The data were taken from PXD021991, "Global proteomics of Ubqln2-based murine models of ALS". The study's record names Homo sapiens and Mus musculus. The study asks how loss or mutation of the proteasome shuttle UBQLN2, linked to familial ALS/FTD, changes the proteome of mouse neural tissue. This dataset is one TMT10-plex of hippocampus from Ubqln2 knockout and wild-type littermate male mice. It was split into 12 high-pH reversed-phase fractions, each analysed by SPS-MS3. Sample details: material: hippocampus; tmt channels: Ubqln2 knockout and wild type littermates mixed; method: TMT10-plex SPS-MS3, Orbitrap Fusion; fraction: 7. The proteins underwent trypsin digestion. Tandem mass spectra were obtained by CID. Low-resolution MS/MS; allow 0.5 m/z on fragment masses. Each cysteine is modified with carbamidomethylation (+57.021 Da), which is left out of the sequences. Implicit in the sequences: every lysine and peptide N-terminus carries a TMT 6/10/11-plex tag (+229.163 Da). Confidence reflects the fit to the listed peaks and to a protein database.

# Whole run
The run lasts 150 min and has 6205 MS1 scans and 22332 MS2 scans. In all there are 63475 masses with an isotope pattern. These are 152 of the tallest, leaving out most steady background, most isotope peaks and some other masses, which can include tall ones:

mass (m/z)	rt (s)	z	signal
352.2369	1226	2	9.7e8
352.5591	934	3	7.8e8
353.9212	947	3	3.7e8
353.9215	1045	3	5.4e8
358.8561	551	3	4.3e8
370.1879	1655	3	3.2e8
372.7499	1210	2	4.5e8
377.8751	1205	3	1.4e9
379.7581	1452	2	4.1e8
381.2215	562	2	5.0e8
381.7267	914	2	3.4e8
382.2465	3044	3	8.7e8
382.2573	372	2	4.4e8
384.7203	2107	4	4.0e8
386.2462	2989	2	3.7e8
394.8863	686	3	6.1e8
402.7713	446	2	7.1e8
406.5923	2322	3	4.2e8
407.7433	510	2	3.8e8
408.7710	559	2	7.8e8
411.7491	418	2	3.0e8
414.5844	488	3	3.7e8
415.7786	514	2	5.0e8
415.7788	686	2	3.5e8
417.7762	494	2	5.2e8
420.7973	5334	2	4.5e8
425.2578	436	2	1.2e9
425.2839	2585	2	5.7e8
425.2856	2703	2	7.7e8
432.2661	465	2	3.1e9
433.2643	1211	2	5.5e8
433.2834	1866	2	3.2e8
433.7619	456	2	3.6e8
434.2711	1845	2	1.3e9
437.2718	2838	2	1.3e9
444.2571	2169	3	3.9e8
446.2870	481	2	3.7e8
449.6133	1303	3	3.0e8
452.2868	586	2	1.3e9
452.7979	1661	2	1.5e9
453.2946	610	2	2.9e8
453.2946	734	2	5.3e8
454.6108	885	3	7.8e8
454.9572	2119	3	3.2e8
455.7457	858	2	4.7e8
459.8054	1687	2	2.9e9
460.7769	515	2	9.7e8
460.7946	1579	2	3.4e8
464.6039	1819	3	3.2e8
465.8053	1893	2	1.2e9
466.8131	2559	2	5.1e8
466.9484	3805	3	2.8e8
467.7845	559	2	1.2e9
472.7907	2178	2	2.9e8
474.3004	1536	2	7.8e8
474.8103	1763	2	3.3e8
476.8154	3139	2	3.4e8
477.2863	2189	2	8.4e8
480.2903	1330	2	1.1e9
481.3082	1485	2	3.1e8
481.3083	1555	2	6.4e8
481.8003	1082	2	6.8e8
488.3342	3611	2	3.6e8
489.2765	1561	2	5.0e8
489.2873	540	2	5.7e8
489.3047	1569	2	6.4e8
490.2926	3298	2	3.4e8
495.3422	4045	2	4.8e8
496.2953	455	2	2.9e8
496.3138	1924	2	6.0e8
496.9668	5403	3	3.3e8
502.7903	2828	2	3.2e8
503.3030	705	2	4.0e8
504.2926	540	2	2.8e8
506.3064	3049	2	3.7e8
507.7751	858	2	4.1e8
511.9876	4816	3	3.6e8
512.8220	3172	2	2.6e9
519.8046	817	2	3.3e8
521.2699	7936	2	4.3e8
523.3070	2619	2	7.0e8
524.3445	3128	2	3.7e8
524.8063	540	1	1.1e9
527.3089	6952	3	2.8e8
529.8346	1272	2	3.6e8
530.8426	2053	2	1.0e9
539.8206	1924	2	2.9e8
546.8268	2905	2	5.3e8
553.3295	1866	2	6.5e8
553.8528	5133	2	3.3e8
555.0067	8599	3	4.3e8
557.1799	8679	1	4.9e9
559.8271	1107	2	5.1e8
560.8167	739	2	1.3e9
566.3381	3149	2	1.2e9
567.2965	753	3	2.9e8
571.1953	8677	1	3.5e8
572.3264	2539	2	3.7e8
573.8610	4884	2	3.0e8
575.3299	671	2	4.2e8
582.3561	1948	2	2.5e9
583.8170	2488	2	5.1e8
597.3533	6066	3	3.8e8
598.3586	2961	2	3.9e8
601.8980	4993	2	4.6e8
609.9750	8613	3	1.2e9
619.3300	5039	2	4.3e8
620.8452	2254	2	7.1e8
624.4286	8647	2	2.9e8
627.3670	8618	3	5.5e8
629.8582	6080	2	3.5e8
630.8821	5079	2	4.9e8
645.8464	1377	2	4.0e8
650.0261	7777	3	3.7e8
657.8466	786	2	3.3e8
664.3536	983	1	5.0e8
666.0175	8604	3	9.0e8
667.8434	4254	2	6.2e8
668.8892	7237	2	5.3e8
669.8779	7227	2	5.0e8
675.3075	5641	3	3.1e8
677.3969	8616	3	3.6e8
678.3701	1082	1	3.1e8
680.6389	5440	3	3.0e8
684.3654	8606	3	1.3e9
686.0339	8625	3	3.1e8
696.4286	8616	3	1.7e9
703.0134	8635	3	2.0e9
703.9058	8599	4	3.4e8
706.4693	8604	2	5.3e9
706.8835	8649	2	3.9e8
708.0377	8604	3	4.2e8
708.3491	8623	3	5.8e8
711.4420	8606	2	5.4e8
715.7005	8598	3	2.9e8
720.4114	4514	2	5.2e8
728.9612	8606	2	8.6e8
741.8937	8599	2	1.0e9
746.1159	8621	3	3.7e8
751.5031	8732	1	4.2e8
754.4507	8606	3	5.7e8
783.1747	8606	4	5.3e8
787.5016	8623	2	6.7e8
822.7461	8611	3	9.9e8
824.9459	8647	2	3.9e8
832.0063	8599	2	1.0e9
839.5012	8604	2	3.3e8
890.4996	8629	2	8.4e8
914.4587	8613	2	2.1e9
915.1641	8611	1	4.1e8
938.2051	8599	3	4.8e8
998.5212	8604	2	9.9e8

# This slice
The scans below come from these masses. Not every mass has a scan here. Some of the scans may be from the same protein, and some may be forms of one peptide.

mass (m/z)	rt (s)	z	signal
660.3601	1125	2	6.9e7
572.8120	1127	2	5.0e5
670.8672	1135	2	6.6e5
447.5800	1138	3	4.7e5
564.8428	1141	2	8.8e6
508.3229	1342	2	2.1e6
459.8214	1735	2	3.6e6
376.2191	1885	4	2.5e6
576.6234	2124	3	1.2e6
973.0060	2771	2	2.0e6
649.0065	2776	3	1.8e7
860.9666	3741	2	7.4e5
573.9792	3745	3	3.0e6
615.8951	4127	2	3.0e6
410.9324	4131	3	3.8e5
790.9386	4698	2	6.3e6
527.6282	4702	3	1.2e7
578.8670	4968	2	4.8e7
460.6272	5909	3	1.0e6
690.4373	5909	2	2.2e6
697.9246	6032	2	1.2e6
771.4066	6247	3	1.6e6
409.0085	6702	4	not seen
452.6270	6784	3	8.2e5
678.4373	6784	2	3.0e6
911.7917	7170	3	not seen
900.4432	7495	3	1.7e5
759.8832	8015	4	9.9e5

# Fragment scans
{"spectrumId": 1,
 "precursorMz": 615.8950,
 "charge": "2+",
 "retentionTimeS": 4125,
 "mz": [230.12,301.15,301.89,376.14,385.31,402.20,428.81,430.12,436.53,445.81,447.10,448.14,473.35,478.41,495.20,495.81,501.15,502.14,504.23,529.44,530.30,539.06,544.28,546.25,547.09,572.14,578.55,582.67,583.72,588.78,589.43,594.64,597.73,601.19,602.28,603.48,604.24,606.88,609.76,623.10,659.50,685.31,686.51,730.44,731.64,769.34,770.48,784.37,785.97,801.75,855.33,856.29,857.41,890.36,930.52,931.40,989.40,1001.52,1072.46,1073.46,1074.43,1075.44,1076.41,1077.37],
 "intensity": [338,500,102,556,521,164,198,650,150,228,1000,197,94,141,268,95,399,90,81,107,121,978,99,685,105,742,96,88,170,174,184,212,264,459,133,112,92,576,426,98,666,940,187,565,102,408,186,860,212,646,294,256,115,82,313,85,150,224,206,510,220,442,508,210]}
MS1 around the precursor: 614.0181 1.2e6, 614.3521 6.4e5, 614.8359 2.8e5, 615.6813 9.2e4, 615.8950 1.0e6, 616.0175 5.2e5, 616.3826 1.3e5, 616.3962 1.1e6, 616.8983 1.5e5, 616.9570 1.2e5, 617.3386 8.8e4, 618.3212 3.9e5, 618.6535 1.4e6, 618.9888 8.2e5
Annotation:
376.14 → y1
447.10 → y2
546.25 → y3
659.50 → y4
730.44 → y5
930.52 → y7
301.15 → b1
430.12 → b2
501.15 → b3
572.14 → b4
685.31 → b5
784.37 → b6
855.33 → b7
402.20 → a2
606.88 → precursor-H2O++
448.14 → y2 isotope
502.14 → b3 isotope
547.09 → y3 isotope
731.64 → y5 isotope
931.40 → y7 isotope
Proposed peptide: AEAALVAK
Confidence: 99%
From: CAP-Gly domain-containing linker protein 3 (Clip3, B9EHT4)

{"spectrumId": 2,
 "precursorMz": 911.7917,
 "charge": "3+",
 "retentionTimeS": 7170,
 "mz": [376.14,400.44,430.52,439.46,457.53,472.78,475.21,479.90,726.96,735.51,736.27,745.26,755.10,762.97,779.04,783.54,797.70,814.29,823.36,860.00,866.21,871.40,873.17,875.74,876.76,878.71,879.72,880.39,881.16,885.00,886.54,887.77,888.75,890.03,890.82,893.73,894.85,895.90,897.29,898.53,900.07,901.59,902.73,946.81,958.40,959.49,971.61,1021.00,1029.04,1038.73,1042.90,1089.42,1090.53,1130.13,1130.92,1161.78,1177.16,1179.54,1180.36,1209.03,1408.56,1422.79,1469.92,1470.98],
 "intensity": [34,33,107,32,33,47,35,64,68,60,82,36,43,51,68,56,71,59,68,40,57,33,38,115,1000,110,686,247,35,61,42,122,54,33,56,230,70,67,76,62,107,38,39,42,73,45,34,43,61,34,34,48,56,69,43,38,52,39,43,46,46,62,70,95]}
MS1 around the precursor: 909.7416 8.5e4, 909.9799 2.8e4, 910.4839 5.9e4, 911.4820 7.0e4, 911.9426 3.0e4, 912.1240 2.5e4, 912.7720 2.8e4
Annotation:
475.21 → y4
814.29 → y7
736.27 → y13++
879.72 → y16++
400.44 → b2
1130.13 → b20++
Proposed peptide: GLYAAATVISSPSTEELSHDQGDR
Confidence: 90%
From: Rap guanine nucleotide exchange factor 2 (Rapgef2, Q8CHG7)

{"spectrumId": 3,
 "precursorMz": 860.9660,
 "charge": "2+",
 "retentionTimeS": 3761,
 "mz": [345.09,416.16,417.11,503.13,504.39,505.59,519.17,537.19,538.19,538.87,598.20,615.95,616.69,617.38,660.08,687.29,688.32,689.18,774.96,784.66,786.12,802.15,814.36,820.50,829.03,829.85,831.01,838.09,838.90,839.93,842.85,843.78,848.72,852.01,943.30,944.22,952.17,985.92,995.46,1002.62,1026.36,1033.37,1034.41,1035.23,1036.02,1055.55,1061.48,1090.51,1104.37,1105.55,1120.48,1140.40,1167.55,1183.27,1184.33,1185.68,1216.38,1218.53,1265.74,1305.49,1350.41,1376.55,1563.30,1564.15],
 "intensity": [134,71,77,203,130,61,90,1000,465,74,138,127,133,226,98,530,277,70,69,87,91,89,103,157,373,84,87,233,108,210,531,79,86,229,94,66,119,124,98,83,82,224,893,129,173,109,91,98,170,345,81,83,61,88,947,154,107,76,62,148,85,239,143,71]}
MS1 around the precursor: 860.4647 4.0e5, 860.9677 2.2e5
Annotation:
537.19 → y5
1034.41 → y10
1105.55 → y11
1218.53 → y12
1305.49 → y13
1376.55 → y14
345.09 → b1
416.16 → b2
503.13 → b3
687.29 → b5
1055.55 → b9
1184.33 → b10
519.17 → y5-H2O
598.20 → b4-H2O
1167.55 → b10-NH3
852.01 → precursor-H2O++
538.19 → y5 isotope
688.32 → b5 isotope
1035.23 → y10 isotope
Proposed peptide: DASLAPAAQ[Deamidated]EPPAPR
Confidence: 90%
From: Capping protein-inhibiting regulator of actin dynamics (Cracd, Q5PR69)

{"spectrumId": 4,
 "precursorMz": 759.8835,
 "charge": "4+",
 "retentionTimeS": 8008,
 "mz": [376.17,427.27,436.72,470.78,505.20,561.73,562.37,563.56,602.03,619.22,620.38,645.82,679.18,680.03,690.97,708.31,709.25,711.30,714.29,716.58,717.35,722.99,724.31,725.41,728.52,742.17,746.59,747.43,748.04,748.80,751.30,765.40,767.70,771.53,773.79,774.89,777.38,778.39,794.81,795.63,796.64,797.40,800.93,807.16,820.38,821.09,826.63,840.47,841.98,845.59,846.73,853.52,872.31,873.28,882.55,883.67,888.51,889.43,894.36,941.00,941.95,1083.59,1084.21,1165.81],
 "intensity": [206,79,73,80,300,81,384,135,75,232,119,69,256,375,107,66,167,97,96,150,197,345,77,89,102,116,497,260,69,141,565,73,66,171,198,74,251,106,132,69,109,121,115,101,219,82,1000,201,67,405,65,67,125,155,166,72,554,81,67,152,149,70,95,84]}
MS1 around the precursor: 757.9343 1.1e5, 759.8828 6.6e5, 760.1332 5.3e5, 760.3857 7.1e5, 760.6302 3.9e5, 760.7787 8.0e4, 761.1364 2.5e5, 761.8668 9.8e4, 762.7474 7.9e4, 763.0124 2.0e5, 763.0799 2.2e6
Annotation:
376.17 → y1
505.20 → y2
619.22 → y3
746.59 → y10++
840.47 → y12++
941.00 → y14++
853.52 → b7
679.18 → b12++
722.99 → b13++
1083.59 → y17-H2O++
620.38 → y3 isotope
Proposed peptide: LAALALASSENSSTPEECEEVNEK
Confidence: 90%
From: Nucleolar protein 56 (Nop56, Q9D6Z1)

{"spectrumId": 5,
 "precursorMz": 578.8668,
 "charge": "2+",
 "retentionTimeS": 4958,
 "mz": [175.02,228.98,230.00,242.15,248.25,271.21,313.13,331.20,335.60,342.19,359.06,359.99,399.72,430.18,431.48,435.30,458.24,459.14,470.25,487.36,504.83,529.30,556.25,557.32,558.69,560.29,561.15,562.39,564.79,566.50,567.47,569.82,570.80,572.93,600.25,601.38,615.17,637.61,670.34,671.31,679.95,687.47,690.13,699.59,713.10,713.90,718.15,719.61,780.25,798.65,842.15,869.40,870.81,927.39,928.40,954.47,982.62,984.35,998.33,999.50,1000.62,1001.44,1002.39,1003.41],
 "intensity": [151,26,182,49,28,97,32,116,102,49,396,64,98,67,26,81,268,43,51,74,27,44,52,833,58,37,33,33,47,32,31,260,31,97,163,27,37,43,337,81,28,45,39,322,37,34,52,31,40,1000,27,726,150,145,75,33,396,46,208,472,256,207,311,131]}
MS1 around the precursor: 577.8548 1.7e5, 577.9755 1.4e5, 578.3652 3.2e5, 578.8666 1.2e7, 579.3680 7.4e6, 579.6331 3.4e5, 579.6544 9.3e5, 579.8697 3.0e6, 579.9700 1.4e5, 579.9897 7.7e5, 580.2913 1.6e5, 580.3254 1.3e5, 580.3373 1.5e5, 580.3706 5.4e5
Annotation:
175.02 → y1
487.36 → y4
600.25 → y5
699.59 → y6
798.65 → y7
399.72 → y7++
458.24 → b2
557.32 → b3
670.34 → b4
869.40 → b6
982.62 → b7
271.21 → y2-NH3
342.19 → y3-NH3
470.25 → y4-NH3
331.20 → a1
430.18 → a2
529.30 → a3
359.06 → b1 or y3
569.82 → precursor-H2O++
459.14 → b2 isotope
601.38 → y5 isotope
671.31 → b4 isotope
Proposed peptide: EVVIQAIR
Confidence: 99%
From: Rap guanine nucleotide exchange factor 2 (Rapgef2, Q8CHG7)

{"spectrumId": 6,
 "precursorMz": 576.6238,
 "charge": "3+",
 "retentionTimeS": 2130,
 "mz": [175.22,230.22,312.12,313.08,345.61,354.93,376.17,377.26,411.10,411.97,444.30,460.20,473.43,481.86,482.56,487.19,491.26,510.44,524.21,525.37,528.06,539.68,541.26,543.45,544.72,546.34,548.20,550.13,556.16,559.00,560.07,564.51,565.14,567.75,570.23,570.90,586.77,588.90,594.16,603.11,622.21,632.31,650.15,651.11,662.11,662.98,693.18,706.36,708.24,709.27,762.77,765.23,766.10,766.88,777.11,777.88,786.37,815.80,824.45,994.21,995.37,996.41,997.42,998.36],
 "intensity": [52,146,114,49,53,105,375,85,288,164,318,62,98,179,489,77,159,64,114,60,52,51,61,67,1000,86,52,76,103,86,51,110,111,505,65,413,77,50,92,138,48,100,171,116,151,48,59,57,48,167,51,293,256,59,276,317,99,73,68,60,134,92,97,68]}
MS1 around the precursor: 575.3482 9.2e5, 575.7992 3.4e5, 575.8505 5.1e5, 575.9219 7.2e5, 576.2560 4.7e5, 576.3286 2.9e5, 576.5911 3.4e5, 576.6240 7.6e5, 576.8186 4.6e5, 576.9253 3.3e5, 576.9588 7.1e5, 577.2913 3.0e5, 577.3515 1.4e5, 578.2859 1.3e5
Annotation: nothing assigned
Proposed peptide: none found

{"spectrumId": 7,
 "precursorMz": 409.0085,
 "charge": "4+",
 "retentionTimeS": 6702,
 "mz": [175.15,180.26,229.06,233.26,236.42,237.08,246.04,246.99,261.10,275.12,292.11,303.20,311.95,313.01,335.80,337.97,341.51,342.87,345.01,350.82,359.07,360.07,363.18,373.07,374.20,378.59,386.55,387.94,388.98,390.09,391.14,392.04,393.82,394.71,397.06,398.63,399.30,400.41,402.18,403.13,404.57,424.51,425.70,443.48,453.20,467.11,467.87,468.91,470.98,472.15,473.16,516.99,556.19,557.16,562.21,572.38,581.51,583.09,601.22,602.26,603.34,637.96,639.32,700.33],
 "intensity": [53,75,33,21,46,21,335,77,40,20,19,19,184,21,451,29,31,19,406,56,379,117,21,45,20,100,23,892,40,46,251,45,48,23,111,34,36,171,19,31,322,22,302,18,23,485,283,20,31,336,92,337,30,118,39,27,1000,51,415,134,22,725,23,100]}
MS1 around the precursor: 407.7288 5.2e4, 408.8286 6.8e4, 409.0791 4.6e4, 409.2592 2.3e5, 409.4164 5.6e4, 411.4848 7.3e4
Annotation:
246.04 → y2
359.07 → y3
472.15 → y4
601.22 → y5
700.33 → y6
467.11 → b6++
516.99 → b7++
345.01 → b7+++
581.51 → b8++
387.94 → b8+++
637.96 → b9++
425.70 → b9+++
404.57 → precursor-H2O++++
360.07 → y3 isotope
473.16 → y4 isotope
Proposed peptide: LSRPHLVELLAR
Confidence: 99%
From: Capping protein-inhibiting regulator of actin dynamics (Cracd, Q5PR69)

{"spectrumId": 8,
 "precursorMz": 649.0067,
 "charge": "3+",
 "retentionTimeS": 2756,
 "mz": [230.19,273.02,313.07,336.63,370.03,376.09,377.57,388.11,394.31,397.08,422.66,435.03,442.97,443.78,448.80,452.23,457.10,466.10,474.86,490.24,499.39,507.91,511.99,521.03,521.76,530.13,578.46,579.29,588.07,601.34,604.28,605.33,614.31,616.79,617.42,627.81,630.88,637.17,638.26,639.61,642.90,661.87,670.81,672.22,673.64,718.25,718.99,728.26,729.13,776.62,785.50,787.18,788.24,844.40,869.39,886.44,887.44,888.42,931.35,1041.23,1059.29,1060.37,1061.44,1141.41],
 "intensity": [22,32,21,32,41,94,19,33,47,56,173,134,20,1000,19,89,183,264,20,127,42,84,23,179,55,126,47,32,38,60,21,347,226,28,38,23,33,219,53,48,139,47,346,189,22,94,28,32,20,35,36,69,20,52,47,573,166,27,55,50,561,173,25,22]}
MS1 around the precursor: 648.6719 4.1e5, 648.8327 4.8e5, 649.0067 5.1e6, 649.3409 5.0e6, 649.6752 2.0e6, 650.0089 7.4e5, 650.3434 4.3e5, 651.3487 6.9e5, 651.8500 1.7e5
Annotation:
376.09 → y1
490.24 → y2
605.33 → y3
718.25 → y4
886.44 → y6
443.78 → y6++
507.91 → y7++
637.17 → y10++
601.34 → b5
672.22 → b6
787.18 → b7
844.40 → b8
422.66 → b8++
931.35 → b9
466.10 → b9++
1059.29 → b10
614.31 → b12++
670.81 → b13++
728.26 → b14++
869.39 → y6-NH3
397.08 → b3-H2O
457.10 → b9-H2O++
521.03 → b10-H2O++
273.02 → a1
530.13 → b4 or b10++
642.90 → precursor-H2O+++
788.24 → b7 isotope
887.44 → y6 isotope
1060.37 → b10 isotope
Proposed peptide: AGGDAADGSQPALDNK
Confidence: 99%
From: CLIP-associating protein 2 (Clasp2, Q8BRT1)

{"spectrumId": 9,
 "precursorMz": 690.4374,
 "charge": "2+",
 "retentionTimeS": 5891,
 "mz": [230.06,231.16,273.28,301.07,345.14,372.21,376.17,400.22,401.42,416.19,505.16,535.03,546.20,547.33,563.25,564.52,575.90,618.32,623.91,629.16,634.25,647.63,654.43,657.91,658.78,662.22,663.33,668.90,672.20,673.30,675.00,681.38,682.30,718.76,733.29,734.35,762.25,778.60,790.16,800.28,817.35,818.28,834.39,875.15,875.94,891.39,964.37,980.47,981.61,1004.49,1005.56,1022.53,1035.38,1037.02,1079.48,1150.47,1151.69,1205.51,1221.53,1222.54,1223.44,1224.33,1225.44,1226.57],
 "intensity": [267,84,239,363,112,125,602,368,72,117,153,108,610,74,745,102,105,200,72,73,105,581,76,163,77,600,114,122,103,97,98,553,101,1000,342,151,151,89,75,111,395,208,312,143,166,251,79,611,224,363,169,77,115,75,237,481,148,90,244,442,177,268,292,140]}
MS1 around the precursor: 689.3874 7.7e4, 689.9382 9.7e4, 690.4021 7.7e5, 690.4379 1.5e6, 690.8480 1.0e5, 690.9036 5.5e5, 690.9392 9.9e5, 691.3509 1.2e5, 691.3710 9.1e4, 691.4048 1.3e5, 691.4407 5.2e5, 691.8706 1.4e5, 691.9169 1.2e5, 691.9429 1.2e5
Annotation:
376.17 → y1
546.20 → y3
817.35 → y6
980.47 → y7
1079.48 → y8
301.07 → b1
400.22 → b2
563.25 → b3
662.22 → b4
733.29 → b5
834.39 → b6
891.39 → b7
1004.49 → b8
629.16 → y4-H2O
372.21 → a2
681.38 → precursor-H2O++
401.42 → b2 isotope
547.33 → y3 isotope
663.33 → b4 isotope
734.35 → b5 isotope
818.28 → y6 isotope
981.61 → y7 isotope
1005.56 → b8 isotope
Proposed peptide: AVYVATGLK
Confidence: 99%
From: Calcium uptake protein 3, mitochondrial (Micu3, Q9CTY5)

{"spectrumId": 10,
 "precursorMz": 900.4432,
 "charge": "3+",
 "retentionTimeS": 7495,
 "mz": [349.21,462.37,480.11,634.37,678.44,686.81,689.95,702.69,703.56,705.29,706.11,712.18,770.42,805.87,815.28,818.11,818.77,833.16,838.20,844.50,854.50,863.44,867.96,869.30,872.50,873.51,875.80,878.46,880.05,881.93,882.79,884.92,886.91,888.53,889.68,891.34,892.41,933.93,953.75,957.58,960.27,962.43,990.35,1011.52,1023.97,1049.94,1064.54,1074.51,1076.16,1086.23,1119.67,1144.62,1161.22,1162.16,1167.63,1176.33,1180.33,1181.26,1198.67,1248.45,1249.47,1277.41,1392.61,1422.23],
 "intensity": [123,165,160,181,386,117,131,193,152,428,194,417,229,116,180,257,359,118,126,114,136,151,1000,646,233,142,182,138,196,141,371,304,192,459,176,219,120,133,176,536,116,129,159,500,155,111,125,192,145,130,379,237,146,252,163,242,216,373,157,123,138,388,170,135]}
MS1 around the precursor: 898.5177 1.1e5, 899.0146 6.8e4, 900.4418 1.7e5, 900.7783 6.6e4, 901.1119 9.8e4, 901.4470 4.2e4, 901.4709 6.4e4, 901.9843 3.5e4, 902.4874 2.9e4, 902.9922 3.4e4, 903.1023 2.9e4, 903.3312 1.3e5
Annotation:
349.21 → y3
462.37 → y4
678.44 → y6
815.28 → y7
872.50 → y8
1074.51 → y10
712.18 → y13++
818.77 → y15++
869.30 → y16++
634.37 → b4
705.29 → b5
962.43 → b8
1011.52 → b18++
1119.67 → b20++
1176.33 → b21++
933.93 → b17-H2O++
1144.62 → b10-H2O or y11-NH3
706.11 → b5 isotope
873.51 → y8 isotope
Proposed peptide: GYALALSGTVDNFSDSGHSEISSR
Confidence: 99%
From: Rap guanine nucleotide exchange factor 2 (Rapgef2, Q8CHG7)

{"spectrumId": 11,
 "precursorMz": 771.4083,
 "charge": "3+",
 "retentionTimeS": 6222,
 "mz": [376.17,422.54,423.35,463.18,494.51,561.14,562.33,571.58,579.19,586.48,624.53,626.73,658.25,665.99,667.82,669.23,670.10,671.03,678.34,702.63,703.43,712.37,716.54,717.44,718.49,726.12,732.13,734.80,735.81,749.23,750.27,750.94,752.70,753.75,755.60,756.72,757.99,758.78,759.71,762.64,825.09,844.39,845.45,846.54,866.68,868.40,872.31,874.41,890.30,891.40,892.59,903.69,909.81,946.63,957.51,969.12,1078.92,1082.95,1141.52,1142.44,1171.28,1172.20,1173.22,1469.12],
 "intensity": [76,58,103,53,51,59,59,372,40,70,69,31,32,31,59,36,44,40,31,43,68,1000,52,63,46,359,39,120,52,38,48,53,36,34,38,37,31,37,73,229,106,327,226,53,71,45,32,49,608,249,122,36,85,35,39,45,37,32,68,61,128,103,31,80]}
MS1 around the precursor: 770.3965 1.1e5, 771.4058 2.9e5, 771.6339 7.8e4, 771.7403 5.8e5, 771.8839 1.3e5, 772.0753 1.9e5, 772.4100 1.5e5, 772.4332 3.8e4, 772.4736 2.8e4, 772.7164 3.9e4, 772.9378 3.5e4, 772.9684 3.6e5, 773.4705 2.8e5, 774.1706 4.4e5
Annotation:
376.17 → y1
844.39 → y5
957.51 → y6
1141.52 → y8
571.58 → y8++
712.37 → y11++
1171.28 → b9
678.34 → b11++
734.80 → b12++
872.31 → b6-H2O
726.12 → b12-H2O++
890.30 → b6 or y14++
845.45 → y5 isotope
1142.44 → y8 isotope
1172.20 → b9 isotope
Proposed peptide: ESSDNQPPSPSLPEELK
Confidence: 90%
From: Capping protein-inhibiting regulator of actin dynamics (Cracd, Q5PR69)

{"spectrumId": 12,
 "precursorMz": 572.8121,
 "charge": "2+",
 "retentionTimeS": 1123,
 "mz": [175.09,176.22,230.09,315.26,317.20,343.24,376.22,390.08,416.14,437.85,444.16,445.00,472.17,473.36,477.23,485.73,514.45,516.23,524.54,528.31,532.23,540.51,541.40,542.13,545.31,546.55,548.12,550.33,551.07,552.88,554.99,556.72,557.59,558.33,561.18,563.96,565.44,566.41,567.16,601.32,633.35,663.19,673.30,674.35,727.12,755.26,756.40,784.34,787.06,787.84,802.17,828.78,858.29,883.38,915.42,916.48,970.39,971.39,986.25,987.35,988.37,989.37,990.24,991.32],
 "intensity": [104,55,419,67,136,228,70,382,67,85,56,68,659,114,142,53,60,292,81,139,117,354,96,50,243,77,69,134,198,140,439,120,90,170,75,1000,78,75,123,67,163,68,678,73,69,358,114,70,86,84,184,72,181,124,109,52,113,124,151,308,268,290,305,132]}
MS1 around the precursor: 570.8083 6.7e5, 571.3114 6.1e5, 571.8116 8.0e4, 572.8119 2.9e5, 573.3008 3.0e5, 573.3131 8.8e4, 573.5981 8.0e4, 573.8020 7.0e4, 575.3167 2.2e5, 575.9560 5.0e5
Annotation:
175.09 → y1
390.08 → y4
673.30 → y7
802.17 → y8
343.24 → b1
472.17 → b2
755.26 → b5
883.38 → b7
970.39 → b8
444.16 → a2
563.96 → precursor-H2O++
473.36 → b2 isotope
674.35 → y7 isotope
756.40 → b5 isotope
Proposed peptide: IEPGEGASR
Confidence: 60%
Other contenders: something else (40%)
From: VPS10 domain-containing receptor SorCS1 (Sorcs1, Q9JLC4), if the peptide is right

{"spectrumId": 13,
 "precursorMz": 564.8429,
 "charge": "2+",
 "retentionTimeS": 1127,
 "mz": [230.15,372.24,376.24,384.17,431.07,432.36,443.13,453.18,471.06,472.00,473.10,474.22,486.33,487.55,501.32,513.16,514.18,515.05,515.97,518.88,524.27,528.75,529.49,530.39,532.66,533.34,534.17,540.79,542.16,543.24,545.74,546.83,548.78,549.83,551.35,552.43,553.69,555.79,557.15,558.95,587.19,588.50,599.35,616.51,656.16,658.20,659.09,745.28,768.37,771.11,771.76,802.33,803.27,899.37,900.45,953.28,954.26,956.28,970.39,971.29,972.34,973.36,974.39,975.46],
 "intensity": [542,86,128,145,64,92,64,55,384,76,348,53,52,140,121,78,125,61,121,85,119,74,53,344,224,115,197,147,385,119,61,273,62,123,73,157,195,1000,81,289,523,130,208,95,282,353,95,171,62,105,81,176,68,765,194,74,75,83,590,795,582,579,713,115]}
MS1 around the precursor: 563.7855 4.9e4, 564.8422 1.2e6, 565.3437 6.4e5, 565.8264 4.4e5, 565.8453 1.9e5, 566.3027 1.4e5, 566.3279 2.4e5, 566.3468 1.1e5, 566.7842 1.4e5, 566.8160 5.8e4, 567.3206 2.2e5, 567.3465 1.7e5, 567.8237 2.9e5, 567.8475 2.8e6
Annotation:
376.24 → y1
473.10 → y2
530.39 → y3
587.19 → y4
658.20 → y5
745.28 → y6
802.33 → y7
384.17 → b2
471.06 → b3
542.16 → b4
656.16 → b6
513.16 → y3-NH3
453.18 → b3-H2O
443.13 → a3
514.18 → a4
555.79 → precursor-H2O++
472.00 → b3 isotope
474.22 → y2 isotope
543.24 → b4 isotope
659.09 → y5 isotope
803.27 → y7 isotope
Proposed peptide: PGSAGGPK
Confidence: 99%
From: CLIP-associating protein 2 (Clasp2, Q8BRT1)

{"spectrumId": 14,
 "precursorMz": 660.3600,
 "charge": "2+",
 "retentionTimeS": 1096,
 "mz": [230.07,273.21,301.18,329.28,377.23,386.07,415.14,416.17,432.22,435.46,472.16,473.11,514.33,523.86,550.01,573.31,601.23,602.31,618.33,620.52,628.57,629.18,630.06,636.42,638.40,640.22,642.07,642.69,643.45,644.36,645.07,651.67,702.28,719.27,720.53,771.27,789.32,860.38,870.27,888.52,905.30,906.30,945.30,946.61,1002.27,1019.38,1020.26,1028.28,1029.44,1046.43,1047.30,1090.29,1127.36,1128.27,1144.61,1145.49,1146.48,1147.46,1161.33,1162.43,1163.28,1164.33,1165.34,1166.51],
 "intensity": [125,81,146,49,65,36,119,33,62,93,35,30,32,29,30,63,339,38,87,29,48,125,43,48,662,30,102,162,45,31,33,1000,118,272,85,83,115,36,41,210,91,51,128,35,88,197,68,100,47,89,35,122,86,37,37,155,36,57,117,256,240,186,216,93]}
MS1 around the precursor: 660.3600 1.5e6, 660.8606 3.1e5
Annotation:
432.22 → y4
618.33 → y6
719.27 → y7
905.30 → y9
1019.38 → y10
301.18 → b1
415.14 → b2
472.16 → b3
601.23 → b4
702.28 → b5
789.32 → b6
945.30 → b8
1046.43 → b9
1145.49 → b10
771.27 → b6-H2O
870.27 → b7-H2O
273.21 → a1
573.31 → a4
860.38 → a7
651.67 → precursor-H2O++
416.17 → b2 isotope
602.31 → b4 isotope
906.30 → y9 isotope
1020.26 → y10 isotope
1047.30 → b9 isotope
1146.48 → b10 isotope
Proposed peptide: ANGETSVGTVR
Confidence: 99%
From: Sodium/calcium exchanger 2 (Slc8a2, Q8K596)

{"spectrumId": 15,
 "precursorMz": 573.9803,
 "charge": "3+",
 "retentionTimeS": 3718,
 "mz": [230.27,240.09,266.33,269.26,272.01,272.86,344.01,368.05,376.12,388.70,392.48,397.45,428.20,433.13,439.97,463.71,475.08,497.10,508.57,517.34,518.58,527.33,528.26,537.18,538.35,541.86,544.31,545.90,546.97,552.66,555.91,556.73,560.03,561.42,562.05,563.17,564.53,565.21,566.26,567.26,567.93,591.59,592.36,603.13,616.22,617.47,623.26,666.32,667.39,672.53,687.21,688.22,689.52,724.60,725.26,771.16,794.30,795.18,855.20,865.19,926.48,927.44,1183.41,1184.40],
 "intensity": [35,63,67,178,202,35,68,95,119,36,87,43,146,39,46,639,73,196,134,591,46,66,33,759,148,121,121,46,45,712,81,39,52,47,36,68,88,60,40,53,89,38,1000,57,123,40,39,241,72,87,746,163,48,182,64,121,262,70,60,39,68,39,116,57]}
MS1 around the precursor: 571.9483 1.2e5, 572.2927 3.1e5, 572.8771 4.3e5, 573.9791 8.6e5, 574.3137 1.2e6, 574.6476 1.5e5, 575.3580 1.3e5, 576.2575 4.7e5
Annotation:
272.01 → y2
537.18 → y5
269.26 → y5++
666.32 → y6
794.30 → y7
865.19 → y8
433.13 → y8++
517.34 → y10++
552.66 → y11++
616.22 → b4
687.21 → b5
428.20 → b7++
926.48 → b8
463.71 → b8++
1183.41 → b10
592.36 → b10++
724.60 → b13++
475.08 → a3
567.93 → precursor-H2O+++
538.35 → y5 isotope
667.39 → y6 isotope
795.18 → y7 isotope
927.44 → b8 isotope
1184.40 → b10 isotope
Proposed peptide: DASLAPAAQEPPAPR
Confidence: 99%
From: Capping protein-inhibiting regulator of actin dynamics (Cracd, Q5PR69)

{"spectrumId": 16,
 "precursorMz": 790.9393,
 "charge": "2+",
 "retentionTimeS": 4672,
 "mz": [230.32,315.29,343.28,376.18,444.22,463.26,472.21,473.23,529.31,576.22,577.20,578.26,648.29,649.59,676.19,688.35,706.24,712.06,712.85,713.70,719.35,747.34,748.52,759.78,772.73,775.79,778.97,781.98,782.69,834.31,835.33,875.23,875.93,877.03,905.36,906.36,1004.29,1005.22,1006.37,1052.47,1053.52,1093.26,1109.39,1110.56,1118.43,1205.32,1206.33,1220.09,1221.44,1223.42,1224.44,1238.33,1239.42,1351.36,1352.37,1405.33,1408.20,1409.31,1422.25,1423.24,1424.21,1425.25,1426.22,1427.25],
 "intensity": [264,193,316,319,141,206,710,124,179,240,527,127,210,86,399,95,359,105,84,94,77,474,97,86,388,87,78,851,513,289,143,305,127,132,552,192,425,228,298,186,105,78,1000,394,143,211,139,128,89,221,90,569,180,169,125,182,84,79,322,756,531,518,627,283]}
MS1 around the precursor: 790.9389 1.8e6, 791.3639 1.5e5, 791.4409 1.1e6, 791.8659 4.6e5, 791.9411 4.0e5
Annotation:
376.18 → y1
463.26 → y2
577.20 → y3
706.24 → y4
834.31 → y5
905.36 → y6
1052.47 → y7
1109.39 → y8
1238.33 → y9
343.28 → b1
472.21 → b2
529.31 → b3
676.19 → b4
747.34 → b5
875.23 → b6
1004.29 → b7
1118.43 → b8
1205.32 → b9
1221.44 → y9-NH3
315.29 → a1
444.22 → a2
648.29 → a4
719.35 → a5
781.98 → precursor-H2O++
782.69 → precursor-NH3++
473.23 → b2 isotope
578.26 → y3 isotope
748.52 → b5 isotope
835.33 → y5 isotope
906.36 → y6 isotope
1005.22 → b7 isotope
1053.52 → y7 isotope
1110.56 → y8 isotope
1206.33 → b9 isotope
1239.42 → y9 isotope
Proposed peptide: LEGFAQENSK
Confidence: 99%
From: Metabotropic glutamate receptor 5 (Grm5, Q3UVX5)

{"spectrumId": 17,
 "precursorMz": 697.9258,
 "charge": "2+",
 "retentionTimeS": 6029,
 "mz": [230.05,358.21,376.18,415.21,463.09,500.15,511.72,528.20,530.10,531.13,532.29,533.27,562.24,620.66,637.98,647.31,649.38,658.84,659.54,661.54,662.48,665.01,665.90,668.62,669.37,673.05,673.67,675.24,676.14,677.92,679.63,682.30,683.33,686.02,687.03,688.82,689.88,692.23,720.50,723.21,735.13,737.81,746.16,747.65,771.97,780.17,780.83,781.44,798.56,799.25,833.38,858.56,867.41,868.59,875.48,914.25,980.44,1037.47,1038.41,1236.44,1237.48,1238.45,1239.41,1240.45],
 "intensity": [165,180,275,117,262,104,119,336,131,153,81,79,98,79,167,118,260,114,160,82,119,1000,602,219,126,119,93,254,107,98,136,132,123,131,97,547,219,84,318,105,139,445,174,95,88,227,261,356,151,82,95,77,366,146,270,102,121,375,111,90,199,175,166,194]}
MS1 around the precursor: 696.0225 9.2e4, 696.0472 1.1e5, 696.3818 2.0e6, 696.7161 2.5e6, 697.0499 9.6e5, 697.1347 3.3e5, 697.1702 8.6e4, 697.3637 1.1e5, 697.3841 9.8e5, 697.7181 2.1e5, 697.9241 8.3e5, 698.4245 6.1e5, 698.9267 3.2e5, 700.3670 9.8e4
Annotation:
376.18 → y1
463.09 → y2
562.24 → y3
649.38 → y4
720.50 → y5
867.41 → y6
980.44 → y7
1037.47 → y8
358.21 → b1
415.21 → b2
528.20 → b3
675.24 → b4
746.16 → b5
833.38 → b6
500.15 → a3
688.82 → precursor-H2O++
676.14 → b4 isotope
868.59 → y6 isotope
1038.41 → y8 isotope
Proposed peptide: QGLFASVSK
Confidence: 99%
From: CAP-Gly domain-containing linker protein 3 (Clip3, B9EHT4)

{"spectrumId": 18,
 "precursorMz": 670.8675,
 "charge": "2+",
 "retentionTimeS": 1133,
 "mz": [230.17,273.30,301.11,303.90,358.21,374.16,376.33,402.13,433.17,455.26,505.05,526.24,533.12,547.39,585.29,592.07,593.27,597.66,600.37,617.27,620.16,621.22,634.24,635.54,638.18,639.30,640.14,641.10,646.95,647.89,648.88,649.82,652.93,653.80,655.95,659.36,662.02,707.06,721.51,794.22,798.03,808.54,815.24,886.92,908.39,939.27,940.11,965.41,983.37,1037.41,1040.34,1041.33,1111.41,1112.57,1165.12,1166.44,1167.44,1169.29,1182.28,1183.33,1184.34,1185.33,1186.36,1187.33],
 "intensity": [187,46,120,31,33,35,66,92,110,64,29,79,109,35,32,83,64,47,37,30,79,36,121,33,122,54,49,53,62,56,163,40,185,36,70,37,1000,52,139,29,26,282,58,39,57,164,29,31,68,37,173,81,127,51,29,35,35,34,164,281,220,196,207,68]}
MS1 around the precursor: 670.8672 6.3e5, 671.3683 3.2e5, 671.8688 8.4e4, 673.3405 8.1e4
Annotation:
376.33 → y1
433.17 → y2
547.39 → y3
634.24 → y4
721.51 → y5
808.54 → y6
939.27 → y7
1040.34 → y8
301.11 → b1
402.13 → b2
533.12 → b3
620.16 → b4
707.06 → b5
794.22 → b6
908.39 → b7
965.41 → b8
358.21 → y1-H2O
617.27 → y4-NH3
374.16 → a2
505.05 → a3
662.02 → precursor-H2O++
621.22 → b4 isotope
940.11 → y7 isotope
1041.33 → y8 isotope
Proposed peptide: ATMSSSNGK
Confidence: 99%
From: Metabotropic glutamate receptor 5 (Grm5, Q3UVX5)

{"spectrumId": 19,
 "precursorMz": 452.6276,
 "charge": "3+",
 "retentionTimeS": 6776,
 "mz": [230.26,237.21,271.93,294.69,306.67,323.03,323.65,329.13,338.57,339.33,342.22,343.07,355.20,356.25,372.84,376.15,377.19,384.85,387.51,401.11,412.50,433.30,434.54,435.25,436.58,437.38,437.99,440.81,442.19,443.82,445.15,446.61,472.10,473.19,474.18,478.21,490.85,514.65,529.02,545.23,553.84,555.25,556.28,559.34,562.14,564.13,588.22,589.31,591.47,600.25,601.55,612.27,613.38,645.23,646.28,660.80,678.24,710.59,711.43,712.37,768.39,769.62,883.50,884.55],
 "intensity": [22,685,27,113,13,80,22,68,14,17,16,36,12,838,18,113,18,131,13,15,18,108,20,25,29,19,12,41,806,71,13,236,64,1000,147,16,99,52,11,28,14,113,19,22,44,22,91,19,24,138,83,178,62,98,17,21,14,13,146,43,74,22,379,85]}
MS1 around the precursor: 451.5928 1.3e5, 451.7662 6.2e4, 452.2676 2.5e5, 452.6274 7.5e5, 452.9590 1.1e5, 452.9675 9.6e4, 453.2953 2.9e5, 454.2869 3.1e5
Annotation:
376.15 → y1
473.19 → y2
237.21 → y2++
588.22 → y3
294.69 → y3++
645.23 → y4
323.03 → y4++
329.13 → b1
555.25 → b3
612.27 → b4
711.43 → b5
356.25 → b5++
768.39 → b6
384.85 → b6++
883.50 → b7
490.85 → b8++
433.30 → b7-H2O++
442.19 → b2 or b7++
446.61 → precursor-H2O+++
377.19 → y1 isotope
474.18 → y2 isotope
556.28 → b3 isotope
589.31 → y3 isotope
613.38 → b4 isotope
646.28 → y4 isotope
712.37 → b5 isotope
884.55 → b7 isotope
Proposed peptide: VLLGVGDPK
Confidence: 99%
From: Nucleolar protein 56 (Nop56, Q9D6Z1)

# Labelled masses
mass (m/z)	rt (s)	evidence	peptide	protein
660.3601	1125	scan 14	ANGETSVGTVR	Slc8a2
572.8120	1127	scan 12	IEPGEGASR (uncertain)	Sorcs1, if the peptide is right
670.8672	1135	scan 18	ATMSSSNGK	Grm5
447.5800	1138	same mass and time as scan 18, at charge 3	ATMSSSNGK	Grm5
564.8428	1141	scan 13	PGSAGGPK	Clasp2
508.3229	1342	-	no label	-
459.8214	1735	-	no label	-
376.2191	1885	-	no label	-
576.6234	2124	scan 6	no label	-
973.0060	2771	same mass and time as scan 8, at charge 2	AGGDAADGSQPALDNK	Clasp2
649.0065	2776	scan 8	AGGDAADGSQPALDNK	Clasp2
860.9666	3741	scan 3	DASLAPAAQ[Deamidated]EPPAPR	Cracd
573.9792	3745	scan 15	DASLAPAAQEPPAPR	Cracd
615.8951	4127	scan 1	AEAALVAK	Clip3
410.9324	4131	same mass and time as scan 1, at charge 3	AEAALVAK	Clip3
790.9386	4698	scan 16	LEGFAQENSK	Grm5
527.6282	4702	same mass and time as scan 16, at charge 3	LEGFAQENSK	Grm5
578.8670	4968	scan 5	EVVIQAIR	Rapgef2
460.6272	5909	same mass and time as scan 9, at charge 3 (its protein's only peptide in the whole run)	AVYVATGLK	Micu3 (rests on one peptide)
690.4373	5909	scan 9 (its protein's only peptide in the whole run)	AVYVATGLK	Micu3 (rests on one peptide)
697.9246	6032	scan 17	QGLFASVSK	Clip3
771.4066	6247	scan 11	ESSDNQPPSPSLPEELK	Cracd
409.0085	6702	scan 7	LSRPHLVELLAR	Cracd
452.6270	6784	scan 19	VLLGVGDPK	Nop56
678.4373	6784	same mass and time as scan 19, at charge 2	VLLGVGDPK	Nop56
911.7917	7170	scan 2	GLYAAATVISSPSTEELSHDQGDR	Rapgef2
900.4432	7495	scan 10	GYALALSGTVDNFSDSGHSEISSR	Rapgef2
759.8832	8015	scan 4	LAALALASSENSSTPEECEEVNEK	Nop56

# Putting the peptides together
- Scans 1 and 17: 2 peptides of CAP-Gly domain-containing linker protein 3 (Clip3, B9EHT4). These scans cover residues 249-256 and 351-359 of its 547 residues.
- Scans 2, 5 and 10: 3 peptides of Rap guanine nucleotide exchange factor 2 (Rapgef2, Q8CHG7). These scans cover residues 632-639, 1127-1150 and 1212-1235 of its 1496 residues.
- Scans 3, 7, 11 and 15: 3 peptides of Capping protein-inhibiting regulator of actin dynamics (Cracd, Q5PR69). These scans cover residues 643-657, 1042-1053 and 1068-1084 of its 1291 residues.
- Scans 4 and 19: 2 peptides of Nucleolar protein 56 (Nop56, Q9D6Z1). These scans cover residues 91-99 and 454-477 of its 580 residues.
- Scans 8 and 13: 2 peptides of CLIP-associating protein 2 (Clasp2, Q8BRT1). These scans cover residues 51-58 and 978-993 of its 1286 residues.
- Scans 16 and 18: 2 peptides of Metabotropic glutamate receptor 5 (Grm5, Q3UVX5). These scans cover residues 366-375 and 904-912 of its 1203 residues.